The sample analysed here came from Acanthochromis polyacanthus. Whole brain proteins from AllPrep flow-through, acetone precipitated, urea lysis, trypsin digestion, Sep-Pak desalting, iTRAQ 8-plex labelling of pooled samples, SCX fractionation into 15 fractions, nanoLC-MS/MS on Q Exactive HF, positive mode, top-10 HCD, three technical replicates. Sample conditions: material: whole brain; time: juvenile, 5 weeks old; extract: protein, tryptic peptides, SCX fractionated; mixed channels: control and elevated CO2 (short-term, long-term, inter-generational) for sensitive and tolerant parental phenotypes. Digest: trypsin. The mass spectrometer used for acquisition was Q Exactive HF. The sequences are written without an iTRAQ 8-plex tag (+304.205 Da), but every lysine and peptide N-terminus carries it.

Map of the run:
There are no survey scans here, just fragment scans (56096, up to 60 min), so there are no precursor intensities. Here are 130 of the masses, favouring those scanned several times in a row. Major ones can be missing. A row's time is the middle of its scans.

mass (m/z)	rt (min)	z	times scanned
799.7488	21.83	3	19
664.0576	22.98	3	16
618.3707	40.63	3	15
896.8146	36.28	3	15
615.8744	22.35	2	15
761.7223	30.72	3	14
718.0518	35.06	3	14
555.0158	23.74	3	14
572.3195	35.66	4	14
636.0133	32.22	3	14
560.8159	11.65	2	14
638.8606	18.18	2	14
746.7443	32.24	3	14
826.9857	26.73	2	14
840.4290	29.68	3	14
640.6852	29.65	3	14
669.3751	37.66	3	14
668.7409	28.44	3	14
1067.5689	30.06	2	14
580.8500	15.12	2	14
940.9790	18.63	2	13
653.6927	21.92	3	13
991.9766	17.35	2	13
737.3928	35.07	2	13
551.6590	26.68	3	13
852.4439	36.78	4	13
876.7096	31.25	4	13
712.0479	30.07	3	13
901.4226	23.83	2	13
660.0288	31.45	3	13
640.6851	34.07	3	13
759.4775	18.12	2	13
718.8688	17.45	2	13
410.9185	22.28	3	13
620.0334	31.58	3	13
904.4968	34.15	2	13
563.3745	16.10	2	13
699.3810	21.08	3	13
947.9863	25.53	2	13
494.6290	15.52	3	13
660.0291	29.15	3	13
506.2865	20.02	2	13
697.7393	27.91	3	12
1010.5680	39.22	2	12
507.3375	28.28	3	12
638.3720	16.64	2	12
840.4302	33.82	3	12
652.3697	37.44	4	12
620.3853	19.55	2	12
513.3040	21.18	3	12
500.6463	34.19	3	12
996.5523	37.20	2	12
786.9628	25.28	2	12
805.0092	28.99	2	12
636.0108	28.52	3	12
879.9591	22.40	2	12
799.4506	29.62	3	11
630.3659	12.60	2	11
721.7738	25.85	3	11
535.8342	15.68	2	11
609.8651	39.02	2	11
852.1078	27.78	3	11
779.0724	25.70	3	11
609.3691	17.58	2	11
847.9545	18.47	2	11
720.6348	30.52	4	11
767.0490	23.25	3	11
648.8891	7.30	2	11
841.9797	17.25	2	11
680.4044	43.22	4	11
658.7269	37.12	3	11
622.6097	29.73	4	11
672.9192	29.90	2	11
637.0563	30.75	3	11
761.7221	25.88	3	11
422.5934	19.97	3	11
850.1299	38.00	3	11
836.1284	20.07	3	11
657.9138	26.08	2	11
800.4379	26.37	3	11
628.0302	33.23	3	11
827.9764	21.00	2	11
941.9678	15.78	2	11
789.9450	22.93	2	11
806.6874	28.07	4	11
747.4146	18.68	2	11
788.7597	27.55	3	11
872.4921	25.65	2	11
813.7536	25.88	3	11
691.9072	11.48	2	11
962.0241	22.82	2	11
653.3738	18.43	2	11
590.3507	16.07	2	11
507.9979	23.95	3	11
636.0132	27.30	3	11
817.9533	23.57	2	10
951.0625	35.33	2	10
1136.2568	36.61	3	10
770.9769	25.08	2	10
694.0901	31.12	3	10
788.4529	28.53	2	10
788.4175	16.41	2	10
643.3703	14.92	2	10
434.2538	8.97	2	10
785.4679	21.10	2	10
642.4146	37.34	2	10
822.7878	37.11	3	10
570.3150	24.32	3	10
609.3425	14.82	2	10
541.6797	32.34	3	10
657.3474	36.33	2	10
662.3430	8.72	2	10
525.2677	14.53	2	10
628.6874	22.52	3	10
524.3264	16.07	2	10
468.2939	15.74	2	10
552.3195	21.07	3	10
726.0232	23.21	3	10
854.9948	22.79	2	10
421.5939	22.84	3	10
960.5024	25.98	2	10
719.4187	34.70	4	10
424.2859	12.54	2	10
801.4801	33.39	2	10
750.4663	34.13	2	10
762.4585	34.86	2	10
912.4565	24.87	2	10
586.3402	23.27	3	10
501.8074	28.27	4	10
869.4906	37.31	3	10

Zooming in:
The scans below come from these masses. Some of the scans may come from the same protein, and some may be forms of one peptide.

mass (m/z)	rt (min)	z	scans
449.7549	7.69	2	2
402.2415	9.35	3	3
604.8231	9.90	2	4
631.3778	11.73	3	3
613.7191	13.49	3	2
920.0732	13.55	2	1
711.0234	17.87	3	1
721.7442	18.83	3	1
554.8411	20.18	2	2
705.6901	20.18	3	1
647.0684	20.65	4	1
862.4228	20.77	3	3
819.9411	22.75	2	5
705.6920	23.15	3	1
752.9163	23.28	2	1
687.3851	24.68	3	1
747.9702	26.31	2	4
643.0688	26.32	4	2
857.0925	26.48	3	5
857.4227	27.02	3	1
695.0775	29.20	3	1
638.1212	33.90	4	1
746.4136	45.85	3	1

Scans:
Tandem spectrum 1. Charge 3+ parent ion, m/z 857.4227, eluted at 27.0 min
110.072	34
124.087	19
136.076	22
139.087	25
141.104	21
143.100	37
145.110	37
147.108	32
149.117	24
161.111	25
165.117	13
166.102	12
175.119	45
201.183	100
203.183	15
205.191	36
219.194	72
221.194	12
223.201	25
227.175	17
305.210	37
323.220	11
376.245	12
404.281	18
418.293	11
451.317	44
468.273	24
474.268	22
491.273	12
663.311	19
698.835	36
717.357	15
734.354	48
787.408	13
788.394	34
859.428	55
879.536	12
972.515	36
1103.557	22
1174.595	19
Peak identities:
immonium Y	136.076
y(1)	175.119
b(1)	376.245
y(4)	474.268
b(2)	491.273
b(9)^2	663.311
b(10)^2	698.835
y(6)	717.357
b(11)^2	734.354
y(7)	788.394
y(8)	859.428
y(9)	972.515
y(10)	1103.557
y(11)	1174.595
Likeliest peptide: ADRDESSPYAAMLAAQDVAQ(deam)R (confidence 0.95)
From: Small ribosomal subunit protein uS11 (A0A3Q1HYF2)

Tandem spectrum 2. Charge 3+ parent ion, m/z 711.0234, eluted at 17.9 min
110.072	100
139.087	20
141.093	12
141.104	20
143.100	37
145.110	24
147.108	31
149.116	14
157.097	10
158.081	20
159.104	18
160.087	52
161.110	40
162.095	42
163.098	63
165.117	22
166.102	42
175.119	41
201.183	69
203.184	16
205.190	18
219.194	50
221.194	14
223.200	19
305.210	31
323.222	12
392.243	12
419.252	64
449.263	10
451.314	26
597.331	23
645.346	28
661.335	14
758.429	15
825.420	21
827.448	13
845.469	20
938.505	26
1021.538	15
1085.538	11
Peak identities:
immonium H	110.072
y(1)	175.119
tag ion	305.210
b(1)	419.252
y(5)-CH4SO	597.331
b(3)	645.346
y(5)	661.335
b(4)	758.429
y(7)-CH4SO	825.420
b(5)-H2O	827.448
b(5)	845.469
y(8)-CH4SO	938.505
y(9)-CH4SO	1085.538
Likeliest peptide: NPEISHM(ox)LNNPELM(ox)R (confidence 0.90)
From: Ubiquilin-4 (A0A3Q1FJ20)

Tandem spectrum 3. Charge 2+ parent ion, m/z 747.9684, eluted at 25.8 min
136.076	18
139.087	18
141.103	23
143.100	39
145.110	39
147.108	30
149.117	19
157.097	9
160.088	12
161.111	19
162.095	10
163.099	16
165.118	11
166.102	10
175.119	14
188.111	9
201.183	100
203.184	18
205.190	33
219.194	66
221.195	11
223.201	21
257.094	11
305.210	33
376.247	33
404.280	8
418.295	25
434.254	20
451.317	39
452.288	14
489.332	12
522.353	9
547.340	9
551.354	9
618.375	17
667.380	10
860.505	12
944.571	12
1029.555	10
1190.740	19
Peak identities:
tag ion	305.210
b(1)	376.247
y(1)	451.317
b(2)	489.332
y(2)	522.353
b(3)	618.375
b(5)	860.505
Likeliest peptide: AIEIELAK (confidence 0.99)
From: Dystonin (A0A3Q1EUE7)

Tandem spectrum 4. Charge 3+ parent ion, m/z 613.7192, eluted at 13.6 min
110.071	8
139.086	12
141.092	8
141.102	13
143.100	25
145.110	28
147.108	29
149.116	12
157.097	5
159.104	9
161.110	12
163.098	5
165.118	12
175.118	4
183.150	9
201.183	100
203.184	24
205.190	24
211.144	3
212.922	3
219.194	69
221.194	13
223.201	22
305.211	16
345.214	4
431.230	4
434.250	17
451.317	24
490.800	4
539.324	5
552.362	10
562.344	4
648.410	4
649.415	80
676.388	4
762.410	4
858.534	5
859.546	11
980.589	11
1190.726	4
Peak identities:
tag ion	305.211
b(1)	434.250
y(1)	451.317
b(3)^2	490.800
b(4)^2	539.324
y(2)	552.362
y(3)	649.415
y(5)	859.546
b(3)	980.589
b(5)	1190.726
Likeliest peptide: EKNPLPTK (confidence 0.99)
From: Thymosin beta 2 (A0A3Q1H329)

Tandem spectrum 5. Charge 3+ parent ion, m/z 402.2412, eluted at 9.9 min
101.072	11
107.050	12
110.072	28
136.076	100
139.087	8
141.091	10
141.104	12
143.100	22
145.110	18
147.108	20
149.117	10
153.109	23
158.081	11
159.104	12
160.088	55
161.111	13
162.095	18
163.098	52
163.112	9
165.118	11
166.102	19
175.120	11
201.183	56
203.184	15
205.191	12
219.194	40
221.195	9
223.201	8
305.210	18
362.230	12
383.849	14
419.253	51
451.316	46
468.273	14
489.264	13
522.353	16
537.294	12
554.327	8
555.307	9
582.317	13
Peak identities: nothing assigned
Likeliest peptide: unassigned

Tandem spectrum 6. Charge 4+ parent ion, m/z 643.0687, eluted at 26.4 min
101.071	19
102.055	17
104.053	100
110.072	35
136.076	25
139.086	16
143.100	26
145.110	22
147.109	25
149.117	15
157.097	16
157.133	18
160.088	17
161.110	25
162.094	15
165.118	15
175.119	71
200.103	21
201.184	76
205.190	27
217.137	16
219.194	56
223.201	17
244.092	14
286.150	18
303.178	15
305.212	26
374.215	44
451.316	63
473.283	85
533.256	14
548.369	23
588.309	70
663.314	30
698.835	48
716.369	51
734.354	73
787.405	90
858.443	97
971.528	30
Relative to scan 1, the neutral mass is about 1.00 Da lighter. Shared peaks include scan 1's b(9)^2, b(10)^2, b(11)^2 and y(1). Moved by the same mass: scan 1's y(6) to 716.369, y(7) to 787.405, y(8) to 858.443, y(9) to 971.528.
Peak identities:
immonium Q	101.071
immonium E	102.055
immonium M	104.053
immonium Y	136.076
y(1)	175.119
internal AQ	200.103
internal QD	244.092
y(2)-NH3	286.150
y(2)	303.178
tag ion	305.212
y(3)	374.215
y(4)	473.283
b(7)^2	533.256
y(5)	588.309
b(9)^2	663.314
b(10)^2	698.835
y(6)	716.369
b(11)^2	734.354
y(7)	787.405
y(8)	858.443
y(9)	971.528
Likeliest peptide: ADRDESSPYAAMLAAQDVAQR (confidence 0.99)
From: Small ribosomal subunit protein uS11 (A0A3Q1HYF2)

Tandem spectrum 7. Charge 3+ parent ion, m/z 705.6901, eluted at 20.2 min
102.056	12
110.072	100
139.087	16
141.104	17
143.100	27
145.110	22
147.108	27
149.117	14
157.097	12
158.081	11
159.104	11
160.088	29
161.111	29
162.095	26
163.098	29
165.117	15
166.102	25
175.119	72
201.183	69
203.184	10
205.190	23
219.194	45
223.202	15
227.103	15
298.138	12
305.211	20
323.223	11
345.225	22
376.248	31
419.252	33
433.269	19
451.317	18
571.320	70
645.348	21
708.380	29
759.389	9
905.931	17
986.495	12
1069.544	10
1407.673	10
Compared with scan 2, this peptide measures about 16.00 Da lighter. The peaks in common include that scan's b(1), b(3) and y(1).
Peak identities:
immonium E	102.056
immonium H	110.072
y(1)	175.119
tag ion	305.211
b(1)	419.252
b(3)	645.348
y(6)	759.389
y(8)	986.495
y(9)-CH4SO	1069.544
Likeliest peptide: NPEISHM(ox)LNNPELMR (confidence 0.90)
From: Ubiquilin-4 (A0A3Q1FJ20)

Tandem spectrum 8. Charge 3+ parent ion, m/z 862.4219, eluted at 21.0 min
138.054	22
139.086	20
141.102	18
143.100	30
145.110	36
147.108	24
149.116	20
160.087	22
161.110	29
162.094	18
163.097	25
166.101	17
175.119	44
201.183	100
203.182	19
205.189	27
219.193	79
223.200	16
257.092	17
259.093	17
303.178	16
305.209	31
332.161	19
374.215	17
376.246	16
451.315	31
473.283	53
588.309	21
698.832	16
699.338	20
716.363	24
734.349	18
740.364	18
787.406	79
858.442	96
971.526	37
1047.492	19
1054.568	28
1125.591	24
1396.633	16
Compared with scan 6, the neutral mass is about 16.00 Da heavier. Shared peaks include scan 6's y(2), y(3), y(4), y(5), y(6), y(7), y(8) and y(9).
Peak identities:
y(1)	175.119
y(2)	303.178
tag ion	305.209
internal PYA	332.161
y(3)	374.215
b(1)	376.246
y(4)	473.283
y(5)	588.309
b(10)^2	698.832
y(6)-NH3	699.338
y(6)	716.363
b(11)^2	734.349
y(7)	787.406
y(8)	858.442
y(9)	971.526
b(7)-H2O	1047.492
y(10)-CH4SO	1054.568
Likeliest peptide: ADRDESSPYAAM(ox)LAAQDVAQR (confidence 0.99)
From: Small ribosomal subunit protein uS11 (A0A3Q1HYF2)

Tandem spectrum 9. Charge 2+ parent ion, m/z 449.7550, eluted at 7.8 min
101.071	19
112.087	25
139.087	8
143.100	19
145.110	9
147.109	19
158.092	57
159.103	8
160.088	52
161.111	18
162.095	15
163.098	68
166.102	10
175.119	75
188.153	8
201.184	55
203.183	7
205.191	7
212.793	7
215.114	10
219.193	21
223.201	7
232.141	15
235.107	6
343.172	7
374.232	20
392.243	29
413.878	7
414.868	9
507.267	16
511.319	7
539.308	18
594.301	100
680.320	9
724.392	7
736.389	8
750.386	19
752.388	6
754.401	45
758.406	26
Peak identities: nothing assigned
Likeliest peptide: unassigned

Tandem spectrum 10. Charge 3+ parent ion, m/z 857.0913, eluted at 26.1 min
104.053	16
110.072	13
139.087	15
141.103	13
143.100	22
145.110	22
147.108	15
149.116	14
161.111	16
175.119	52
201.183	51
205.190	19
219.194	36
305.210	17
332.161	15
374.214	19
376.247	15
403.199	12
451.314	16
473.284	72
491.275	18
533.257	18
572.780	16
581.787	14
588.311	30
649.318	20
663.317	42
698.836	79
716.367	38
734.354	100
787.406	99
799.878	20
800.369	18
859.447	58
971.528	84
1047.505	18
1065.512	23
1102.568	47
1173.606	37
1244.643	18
The same neutral mass as scan 6, in a different charge state and at about the same time. The peaks in common include scan 6's b(11)^2, y(1), y(3), y(4), y(5), y(6), y(7) and y(9).
Peak identities:
immonium M	104.053
y(1)	175.119
tag ion	305.210
internal PYA	332.161
y(3)	374.214
b(1)	376.247
internal PYAA	403.199
y(4)	473.284
b(2)	491.275
b(7)^2	533.257
b(8)-H2O^2	572.780
b(8)^2	581.787
y(5)	588.311
b(9)^2	663.317
b(10)^2	698.836
y(6)	716.367
b(11)^2	734.354
y(7)	787.406
b(12)^2	799.878
y(9)	971.528
b(7)-H2O	1047.505
b(7)	1065.512
y(10)	1102.568
y(11)	1173.606
y(12)	1244.643
Likeliest peptide: ADRDESSPYAAMLAAQDVAQR (confidence 0.99)
From: Small ribosomal subunit protein uS11 (A0A3Q1HYF2)

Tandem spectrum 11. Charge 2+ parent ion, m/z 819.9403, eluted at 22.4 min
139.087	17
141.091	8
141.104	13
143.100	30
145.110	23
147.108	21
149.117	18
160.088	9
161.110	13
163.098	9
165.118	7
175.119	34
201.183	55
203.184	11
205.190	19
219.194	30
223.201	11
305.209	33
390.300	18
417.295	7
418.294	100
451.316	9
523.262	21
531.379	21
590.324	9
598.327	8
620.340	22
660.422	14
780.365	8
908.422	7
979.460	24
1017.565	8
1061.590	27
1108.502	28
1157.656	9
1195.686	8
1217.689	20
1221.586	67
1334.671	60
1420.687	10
Peak identities:
y(1)	175.119
a(1)	390.300
b(1)	418.294
y(4)	523.262
b(2)	531.379
b(3)	660.422
y(6)	780.365
y(7)	908.422
y(8)	979.460
y(9)	1108.502
y(10)	1221.586
Likeliest peptide: IIEAQQESFNR (confidence 0.99)
From: Small RNA binding exonuclease protection factor La (A0A3Q1ED48)

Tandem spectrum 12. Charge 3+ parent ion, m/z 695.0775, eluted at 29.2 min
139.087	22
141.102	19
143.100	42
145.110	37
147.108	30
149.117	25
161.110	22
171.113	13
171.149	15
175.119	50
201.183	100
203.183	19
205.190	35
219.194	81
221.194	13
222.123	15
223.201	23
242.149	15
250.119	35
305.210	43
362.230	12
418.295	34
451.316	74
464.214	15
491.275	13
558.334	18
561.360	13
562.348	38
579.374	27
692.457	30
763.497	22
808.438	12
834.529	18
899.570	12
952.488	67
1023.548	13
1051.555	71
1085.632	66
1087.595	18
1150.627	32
Peak identities:
internal VAA	242.149
tag ion	305.210
y(1)	451.316
y(2)-NH3	562.348
y(2)	579.374
y(3)	692.457
y(4)	763.497
b(5)	808.438
y(5)	834.529
b(7)	952.488
b(8)	1051.555
b(9)	1150.627
Likeliest peptide: SLTSDSGVVVAALQK (confidence 0.99)
From: Small RNA binding exonuclease protection factor La (A0A3Q1ED48)

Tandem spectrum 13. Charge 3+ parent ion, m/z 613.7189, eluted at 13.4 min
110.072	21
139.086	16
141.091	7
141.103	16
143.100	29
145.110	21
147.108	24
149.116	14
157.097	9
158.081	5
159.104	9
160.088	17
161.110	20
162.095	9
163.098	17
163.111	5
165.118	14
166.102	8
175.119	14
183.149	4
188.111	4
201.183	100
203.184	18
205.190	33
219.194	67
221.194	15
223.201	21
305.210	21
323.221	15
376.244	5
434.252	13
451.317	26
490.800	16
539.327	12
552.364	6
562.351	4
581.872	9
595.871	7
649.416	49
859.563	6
Same precursor as scan 4 and at about the same time. The peaks in common include that scan's b(1), b(3)^2, b(4)^2, y(1), y(2) and y(3).
Peak identities:
tag ion	305.210
b(1)	434.252
y(1)	451.317
b(3)^2	490.800
b(4)^2	539.327
y(2)	552.364
b(5)^2	595.871
y(3)	649.416
Likeliest peptide: EKNPLPTK (confidence 0.99)
From: Thymosin beta 2 (A0A3Q1H329)

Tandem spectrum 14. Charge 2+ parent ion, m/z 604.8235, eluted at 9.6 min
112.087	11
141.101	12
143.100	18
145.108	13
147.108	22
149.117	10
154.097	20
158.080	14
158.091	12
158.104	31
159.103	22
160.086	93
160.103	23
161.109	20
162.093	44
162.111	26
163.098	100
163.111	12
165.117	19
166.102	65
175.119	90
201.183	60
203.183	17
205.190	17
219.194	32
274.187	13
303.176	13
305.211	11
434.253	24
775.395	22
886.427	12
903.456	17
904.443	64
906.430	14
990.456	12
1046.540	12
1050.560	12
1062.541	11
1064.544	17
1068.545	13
Peak identities:
immonium R-NH3	112.087
y(1)-NH3	158.091
y(1)	175.119
tag ion	305.211
b(1)	434.253
y(6)	775.395
Likeliest peptide: ETIEQER (confidence 0.50); or none of these (confidence 0.50)
From: Thymosin beta 2 (A0A3Q1H329), if the peptide is right

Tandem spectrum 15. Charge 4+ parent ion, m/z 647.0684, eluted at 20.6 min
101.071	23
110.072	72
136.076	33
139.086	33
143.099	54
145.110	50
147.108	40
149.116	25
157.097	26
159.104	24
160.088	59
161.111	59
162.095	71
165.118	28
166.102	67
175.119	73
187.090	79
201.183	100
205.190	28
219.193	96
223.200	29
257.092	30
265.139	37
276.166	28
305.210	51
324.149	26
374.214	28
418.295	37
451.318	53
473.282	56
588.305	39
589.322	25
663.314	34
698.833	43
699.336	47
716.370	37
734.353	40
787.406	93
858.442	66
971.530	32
The same neutral mass as scan 8, in a different charge state and at about the same time. The peaks in common include scan 8's y(1), y(3), y(4), y(5), y(6), y(7), y(8) and y(9).
Peak identities:
immonium Q	101.071
immonium Y	136.076
y(1)	175.119
tag ion	305.210
y(3)	374.214
y(4)	473.282
y(5)	588.305
b(9)^2	663.314
b(10)^2	698.833
y(6)-NH3	699.336
y(6)	716.370
b(11)^2	734.353
y(7)	787.406
y(8)	858.442
y(9)	971.530
Likeliest peptide: ADRDESSPYAAM(ox)LAAQDVAQR (confidence 0.99)
From: Small ribosomal subunit protein uS11 (A0A3Q1HYF2)

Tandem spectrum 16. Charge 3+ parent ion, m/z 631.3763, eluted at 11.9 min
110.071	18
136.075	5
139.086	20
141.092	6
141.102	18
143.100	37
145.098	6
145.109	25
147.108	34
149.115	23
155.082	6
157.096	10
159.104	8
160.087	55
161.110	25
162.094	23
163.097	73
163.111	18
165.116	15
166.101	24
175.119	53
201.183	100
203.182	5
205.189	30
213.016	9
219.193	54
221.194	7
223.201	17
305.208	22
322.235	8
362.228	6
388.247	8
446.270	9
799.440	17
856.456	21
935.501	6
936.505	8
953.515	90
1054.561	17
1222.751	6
Peak identities:
y(1)	175.119
y(4)	446.270
y(8)	799.440
y(9)	856.456
y(10)-H2O	935.501
y(10)	953.515
y(11)	1054.561
Likeliest peptide: TKTPGPGAQSALR (confidence 0.99)
From: Small ribosomal subunit protein uS11 (A0A3Q1HYF2)

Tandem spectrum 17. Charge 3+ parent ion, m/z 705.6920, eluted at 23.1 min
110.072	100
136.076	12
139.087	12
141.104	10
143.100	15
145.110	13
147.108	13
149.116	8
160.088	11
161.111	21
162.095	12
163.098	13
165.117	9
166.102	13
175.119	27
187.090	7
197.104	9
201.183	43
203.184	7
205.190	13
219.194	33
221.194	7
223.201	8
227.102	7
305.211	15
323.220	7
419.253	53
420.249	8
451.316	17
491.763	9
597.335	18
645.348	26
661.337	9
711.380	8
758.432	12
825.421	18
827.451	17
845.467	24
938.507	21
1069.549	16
Same precursor as scan 7, but 3 min later. A modification may sit on another residue here, which would move the fragments between the two sites. Recurring here: scan 7's b(1), b(3) and y(1).
Peak identities:
immonium H	110.072
y(1)	175.119
tag ion	305.211
b(1)	419.253
b(6)^2	491.763
y(5)-CH4SO	597.335
b(3)	645.348
y(5)	661.337
y(6)-CH4SO	711.380
b(4)	758.432
y(7)-CH4SO	825.421
b(5)-H2O	827.451
b(5)	845.467
y(8)-CH4SO	938.507
y(9)-CH4SO	1069.549
Likeliest peptide: NPEISHMLNNPELM(ox)R (confidence 0.98)
From: Ubiquilin-4 (A0A3Q1FJ20)

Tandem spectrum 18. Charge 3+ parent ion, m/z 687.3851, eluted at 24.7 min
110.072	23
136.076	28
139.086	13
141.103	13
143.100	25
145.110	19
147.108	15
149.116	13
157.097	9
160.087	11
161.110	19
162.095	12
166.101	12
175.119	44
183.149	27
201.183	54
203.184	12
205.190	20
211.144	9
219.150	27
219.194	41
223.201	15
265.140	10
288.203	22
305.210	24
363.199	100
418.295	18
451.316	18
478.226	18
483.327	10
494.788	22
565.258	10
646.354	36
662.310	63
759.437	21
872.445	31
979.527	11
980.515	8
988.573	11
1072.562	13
Peak identities:
y(1)	175.119
tag ion	305.210
y(3)	363.199
b(1)	418.295
y(4)	478.226
b(6)^2	494.788
y(5)	565.258
y(6)	662.310
y(8)	872.445
b(6)	988.573
y(10)	1072.562
Likeliest peptide: IGRIEDVTPIPSDSTR (confidence 0.90)
From: Small ribosomal subunit protein uS11 (A0A3Q1HYF2)

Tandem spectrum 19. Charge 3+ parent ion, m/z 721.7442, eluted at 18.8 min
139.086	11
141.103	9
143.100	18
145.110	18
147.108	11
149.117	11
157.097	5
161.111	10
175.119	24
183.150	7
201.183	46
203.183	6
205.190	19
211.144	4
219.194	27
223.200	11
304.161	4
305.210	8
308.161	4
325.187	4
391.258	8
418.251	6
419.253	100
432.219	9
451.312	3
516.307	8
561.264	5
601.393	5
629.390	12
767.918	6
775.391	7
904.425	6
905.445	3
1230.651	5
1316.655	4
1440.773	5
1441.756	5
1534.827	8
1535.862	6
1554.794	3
Peak identities:
y(1)	175.119
internal PL-CO	183.150
internal PL	211.144
y(2)	304.161
tag ion	305.210
a(1)	391.258
b(1)	419.253
y(3)	432.219
b(2)	516.307
y(4)	561.264
a(3)	601.393
b(3)	629.390
y(10)^2	767.918
y(6)	775.391
y(7)	904.425
y(10)	1534.827
Likeliest peptide: NPLPTKETIEQER (confidence 0.99)
From: Thymosin beta 2 (A0A3Q1H329)

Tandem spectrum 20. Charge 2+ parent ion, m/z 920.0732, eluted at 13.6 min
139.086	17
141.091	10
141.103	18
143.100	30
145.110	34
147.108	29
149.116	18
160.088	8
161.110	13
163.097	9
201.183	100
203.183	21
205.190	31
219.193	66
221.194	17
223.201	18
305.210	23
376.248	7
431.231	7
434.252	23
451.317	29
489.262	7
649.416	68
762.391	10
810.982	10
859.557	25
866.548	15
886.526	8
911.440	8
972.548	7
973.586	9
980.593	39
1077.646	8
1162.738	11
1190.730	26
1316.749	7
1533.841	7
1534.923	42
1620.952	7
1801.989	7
Same neutral mass as scan 13, at another charge and at about the same time. Shared peaks include that scan's b(1), y(1) and y(3).
Peak identities:
tag ion	305.210
b(1)	434.252
y(1)	451.317
y(3)	649.416
y(5)	859.557
b(2)	866.548
y(6)	973.586
b(3)	980.593
b(4)	1077.646
a(5)	1162.738
b(5)	1190.730
Likeliest peptide: EKNPLPTK (confidence 0.99)
From: Thymosin beta 2 (A0A3Q1H329)

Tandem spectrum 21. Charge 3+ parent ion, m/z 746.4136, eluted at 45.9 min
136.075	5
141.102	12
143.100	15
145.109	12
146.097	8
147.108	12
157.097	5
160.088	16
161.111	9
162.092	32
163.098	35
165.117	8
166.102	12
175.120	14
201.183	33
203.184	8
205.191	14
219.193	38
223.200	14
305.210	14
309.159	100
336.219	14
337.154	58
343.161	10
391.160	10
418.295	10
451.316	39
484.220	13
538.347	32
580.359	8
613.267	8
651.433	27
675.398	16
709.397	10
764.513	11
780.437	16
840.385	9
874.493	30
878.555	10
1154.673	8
Peak identities:
tag ion	305.210
y(1)	451.316
y(2)	580.359
b(4)	675.398
y(3)	709.397
y(4)	780.437
b(6)	874.493
Likeliest peptide: GAIEAQVGADAAVAEEK (confidence 0.90)
From: Apolipoprotein A-II (A0A3Q1GEL5)

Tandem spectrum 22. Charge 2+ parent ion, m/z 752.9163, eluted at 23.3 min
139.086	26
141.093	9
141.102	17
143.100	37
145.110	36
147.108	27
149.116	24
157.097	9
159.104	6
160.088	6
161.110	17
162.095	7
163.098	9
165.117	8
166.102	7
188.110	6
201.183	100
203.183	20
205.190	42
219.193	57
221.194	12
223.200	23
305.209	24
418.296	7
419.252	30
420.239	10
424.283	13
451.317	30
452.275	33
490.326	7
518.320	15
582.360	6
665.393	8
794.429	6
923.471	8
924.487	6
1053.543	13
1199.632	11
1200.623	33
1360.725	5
Peak identities:
tag ion	305.209
b(1)	419.252
y(1)	451.317
a(2)	490.326
b(2)	518.320
y(2)	582.360
b(3)	665.393
b(4)	794.429
b(5)	923.471
Likeliest peptide: NVFEEMK (confidence 0.90)
From: ADAM metallopeptidase domain 23 (A0A3Q1GRA5)

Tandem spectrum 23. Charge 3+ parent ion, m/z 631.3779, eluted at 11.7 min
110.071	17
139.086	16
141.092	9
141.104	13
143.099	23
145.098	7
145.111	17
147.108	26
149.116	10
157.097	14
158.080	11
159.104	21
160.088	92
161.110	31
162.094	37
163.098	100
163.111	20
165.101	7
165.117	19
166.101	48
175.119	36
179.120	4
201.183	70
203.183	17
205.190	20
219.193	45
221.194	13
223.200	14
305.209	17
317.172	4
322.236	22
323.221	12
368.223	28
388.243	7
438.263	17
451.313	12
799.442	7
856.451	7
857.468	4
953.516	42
Same precursor as scan 16 and at about the same time. Shared peaks include scan 16's y(1), y(8), y(9) and y(10).
Peak identities:
y(1)	175.119
y(8)	799.442
y(9)	856.451
y(10)	953.516
Likeliest peptide: TKTPGPGAQSALR (confidence 0.90)
From: Small ribosomal subunit protein uS11 (A0A3Q1HYF2)

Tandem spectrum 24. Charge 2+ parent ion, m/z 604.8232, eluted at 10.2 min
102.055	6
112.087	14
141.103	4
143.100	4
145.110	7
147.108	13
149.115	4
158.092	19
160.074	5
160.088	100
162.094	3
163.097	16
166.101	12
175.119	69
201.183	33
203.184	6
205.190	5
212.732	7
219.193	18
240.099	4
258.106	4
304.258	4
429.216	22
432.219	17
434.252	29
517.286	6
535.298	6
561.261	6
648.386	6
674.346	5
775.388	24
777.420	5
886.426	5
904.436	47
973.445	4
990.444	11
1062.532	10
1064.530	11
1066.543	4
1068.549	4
Relative to scan 19, this peptide measures about 954.58 Da lighter. The peaks in common include scan 19's y(1), y(3), y(4) and y(6).
Peak identities:
immonium E	102.055
immonium R-NH3	112.087
y(1)-NH3	158.092
y(1)	175.119
y(3)	432.219
b(1)	434.252
b(2)-H2O	517.286
b(2)	535.298
y(4)	561.261
b(3)	648.386
y(5)	674.346
y(6)	775.388
b(4)	777.420
Likeliest peptide: ETIEQER (confidence 0.99)
From: Thymosin beta 2 (A0A3Q1H329)

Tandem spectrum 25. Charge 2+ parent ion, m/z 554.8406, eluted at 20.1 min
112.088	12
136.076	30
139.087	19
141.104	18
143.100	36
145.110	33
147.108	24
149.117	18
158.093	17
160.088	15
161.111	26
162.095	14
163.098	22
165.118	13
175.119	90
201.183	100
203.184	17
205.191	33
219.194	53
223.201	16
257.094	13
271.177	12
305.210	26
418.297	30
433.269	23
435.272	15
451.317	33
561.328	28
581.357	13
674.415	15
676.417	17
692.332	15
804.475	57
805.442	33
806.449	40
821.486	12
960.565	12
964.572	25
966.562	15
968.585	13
Peak identities:
immonium R-NH3	112.088
y(1)-NH3	158.093
y(1)	175.119
y(2)-NH3	271.177
b(1)	418.297
y(3)	435.272
b(4)	674.415
b(5)	821.486
Likeliest peptide: IAANFLR (confidence 0.60); or none of these (confidence 0.40)
From: tRNA (guanosine(18)-2'-O)-methyltransferase TARBP1 (A0A3Q1FCJ3), if the peptide is right

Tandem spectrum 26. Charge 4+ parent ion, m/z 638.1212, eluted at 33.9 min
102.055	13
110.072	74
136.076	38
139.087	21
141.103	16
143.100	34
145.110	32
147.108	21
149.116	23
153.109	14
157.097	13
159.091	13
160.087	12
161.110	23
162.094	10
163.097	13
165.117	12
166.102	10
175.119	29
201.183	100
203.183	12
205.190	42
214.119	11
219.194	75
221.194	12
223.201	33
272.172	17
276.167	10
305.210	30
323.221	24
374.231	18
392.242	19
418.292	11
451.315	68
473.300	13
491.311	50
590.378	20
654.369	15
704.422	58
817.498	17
Peak identities:
immonium H	110.072
y(1)	175.119
y(2)	276.167
tag ion	305.210
b(1)	392.242
b(2)-H2O	473.300
b(2)	491.311
b(3)	590.378
y(5)	654.369
b(4)	704.422
b(5)	817.498
Likeliest peptide: SVVNLVDGIFKDQLHTR (confidence 0.99)
From: ADAM metallopeptidase domain 23 (A0A3Q1GRA5)

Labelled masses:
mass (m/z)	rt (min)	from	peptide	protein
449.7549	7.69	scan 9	no label	-
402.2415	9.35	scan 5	no label	-
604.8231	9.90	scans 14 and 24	ETIEQER	Thymosin beta 2 (A0A3Q1H329)
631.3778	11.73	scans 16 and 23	TKTPGPGAQSALR	Small ribosomal subunit protein uS11 (A0A3Q1HYF2)
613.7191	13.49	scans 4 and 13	EKNPLPTK	Thymosin beta 2 (A0A3Q1H329)
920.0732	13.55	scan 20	EKNPLPTK	Thymosin beta 2 (A0A3Q1H329)
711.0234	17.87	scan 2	NPEISHM(ox)LNNPELM(ox)R	Ubiquilin-4 (A0A3Q1FJ20)
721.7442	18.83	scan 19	NPLPTKETIEQER	Thymosin beta 2 (A0A3Q1H329)
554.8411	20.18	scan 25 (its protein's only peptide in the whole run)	IAANFLR (uncertain)	tRNA (guanosine(18)-2'-O)-methyltransferase TARBP1 (A0A3Q1FCJ3), if the peptide is right (rests on one peptide)
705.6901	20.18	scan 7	NPEISHM(ox)LNNPELMR	Ubiquilin-4 (A0A3Q1FJ20)
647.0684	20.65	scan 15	ADRDESSPYAAM(ox)LAAQDVAQR	Small ribosomal subunit protein uS11 (A0A3Q1HYF2)
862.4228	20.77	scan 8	ADRDESSPYAAM(ox)LAAQDVAQR	Small ribosomal subunit protein uS11 (A0A3Q1HYF2)
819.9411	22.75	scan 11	IIEAQQESFNR	Small RNA binding exonuclease protection factor La (A0A3Q1ED48)
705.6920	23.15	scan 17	NPEISHMLNNPELM(ox)R	Ubiquilin-4 (A0A3Q1FJ20)
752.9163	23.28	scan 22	NVFEEMK	ADAM metallopeptidase domain 23 (A0A3Q1GRA5)
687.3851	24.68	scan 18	IGRIEDVTPIPSDSTR	Small ribosomal subunit protein uS11 (A0A3Q1HYF2)
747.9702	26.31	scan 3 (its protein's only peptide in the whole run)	AIEIELAK	Dystonin (A0A3Q1EUE7) (rests on one peptide)
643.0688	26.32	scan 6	ADRDESSPYAAMLAAQDVAQR	Small ribosomal subunit protein uS11 (A0A3Q1HYF2)
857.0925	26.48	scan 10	ADRDESSPYAAMLAAQDVAQR	Small ribosomal subunit protein uS11 (A0A3Q1HYF2)
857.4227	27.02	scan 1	ADRDESSPYAAMLAAQDVAQ(deam)R	Small ribosomal subunit protein uS11 (A0A3Q1HYF2)
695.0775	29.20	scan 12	SLTSDSGVVVAALQK	Small RNA binding exonuclease protection factor La (A0A3Q1ED48)
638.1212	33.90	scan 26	SVVNLVDGIFKDQLHTR	ADAM metallopeptidase domain 23 (A0A3Q1GRA5)
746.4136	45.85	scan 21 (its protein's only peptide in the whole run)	GAIEAQVGADAAVAEEK	Apolipoprotein A-II (A0A3Q1GEL5) (rests on one peptide)

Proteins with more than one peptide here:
- Scans 1, 6, 8, 10, 15, 16, 18 and 23: 3 peptides of Small ribosomal subunit protein uS11 (A0A3Q1HYF2). These scans cover residues 64-84, 105-117 and 126-141 of its 151 residues.
- Scans 4, 13, 19, 20 and 24: 3 peptides of Thymosin beta 2 (A0A3Q1H329). These scans cover residues 39-53 of its 59 residues. Scan 14 may belong here too.
- Scans 11 and 12: 2 peptides of Small RNA binding exonuclease protection factor La (A0A3Q1ED48). These scans cover residues 57-71 and 316-326 of its 384 residues.
- Scans 22 and 26: 2 peptides of ADAM metallopeptidase domain 23 (A0A3Q1GRA5). These scans cover residues 246-252 and 280-296 of its 785 residues.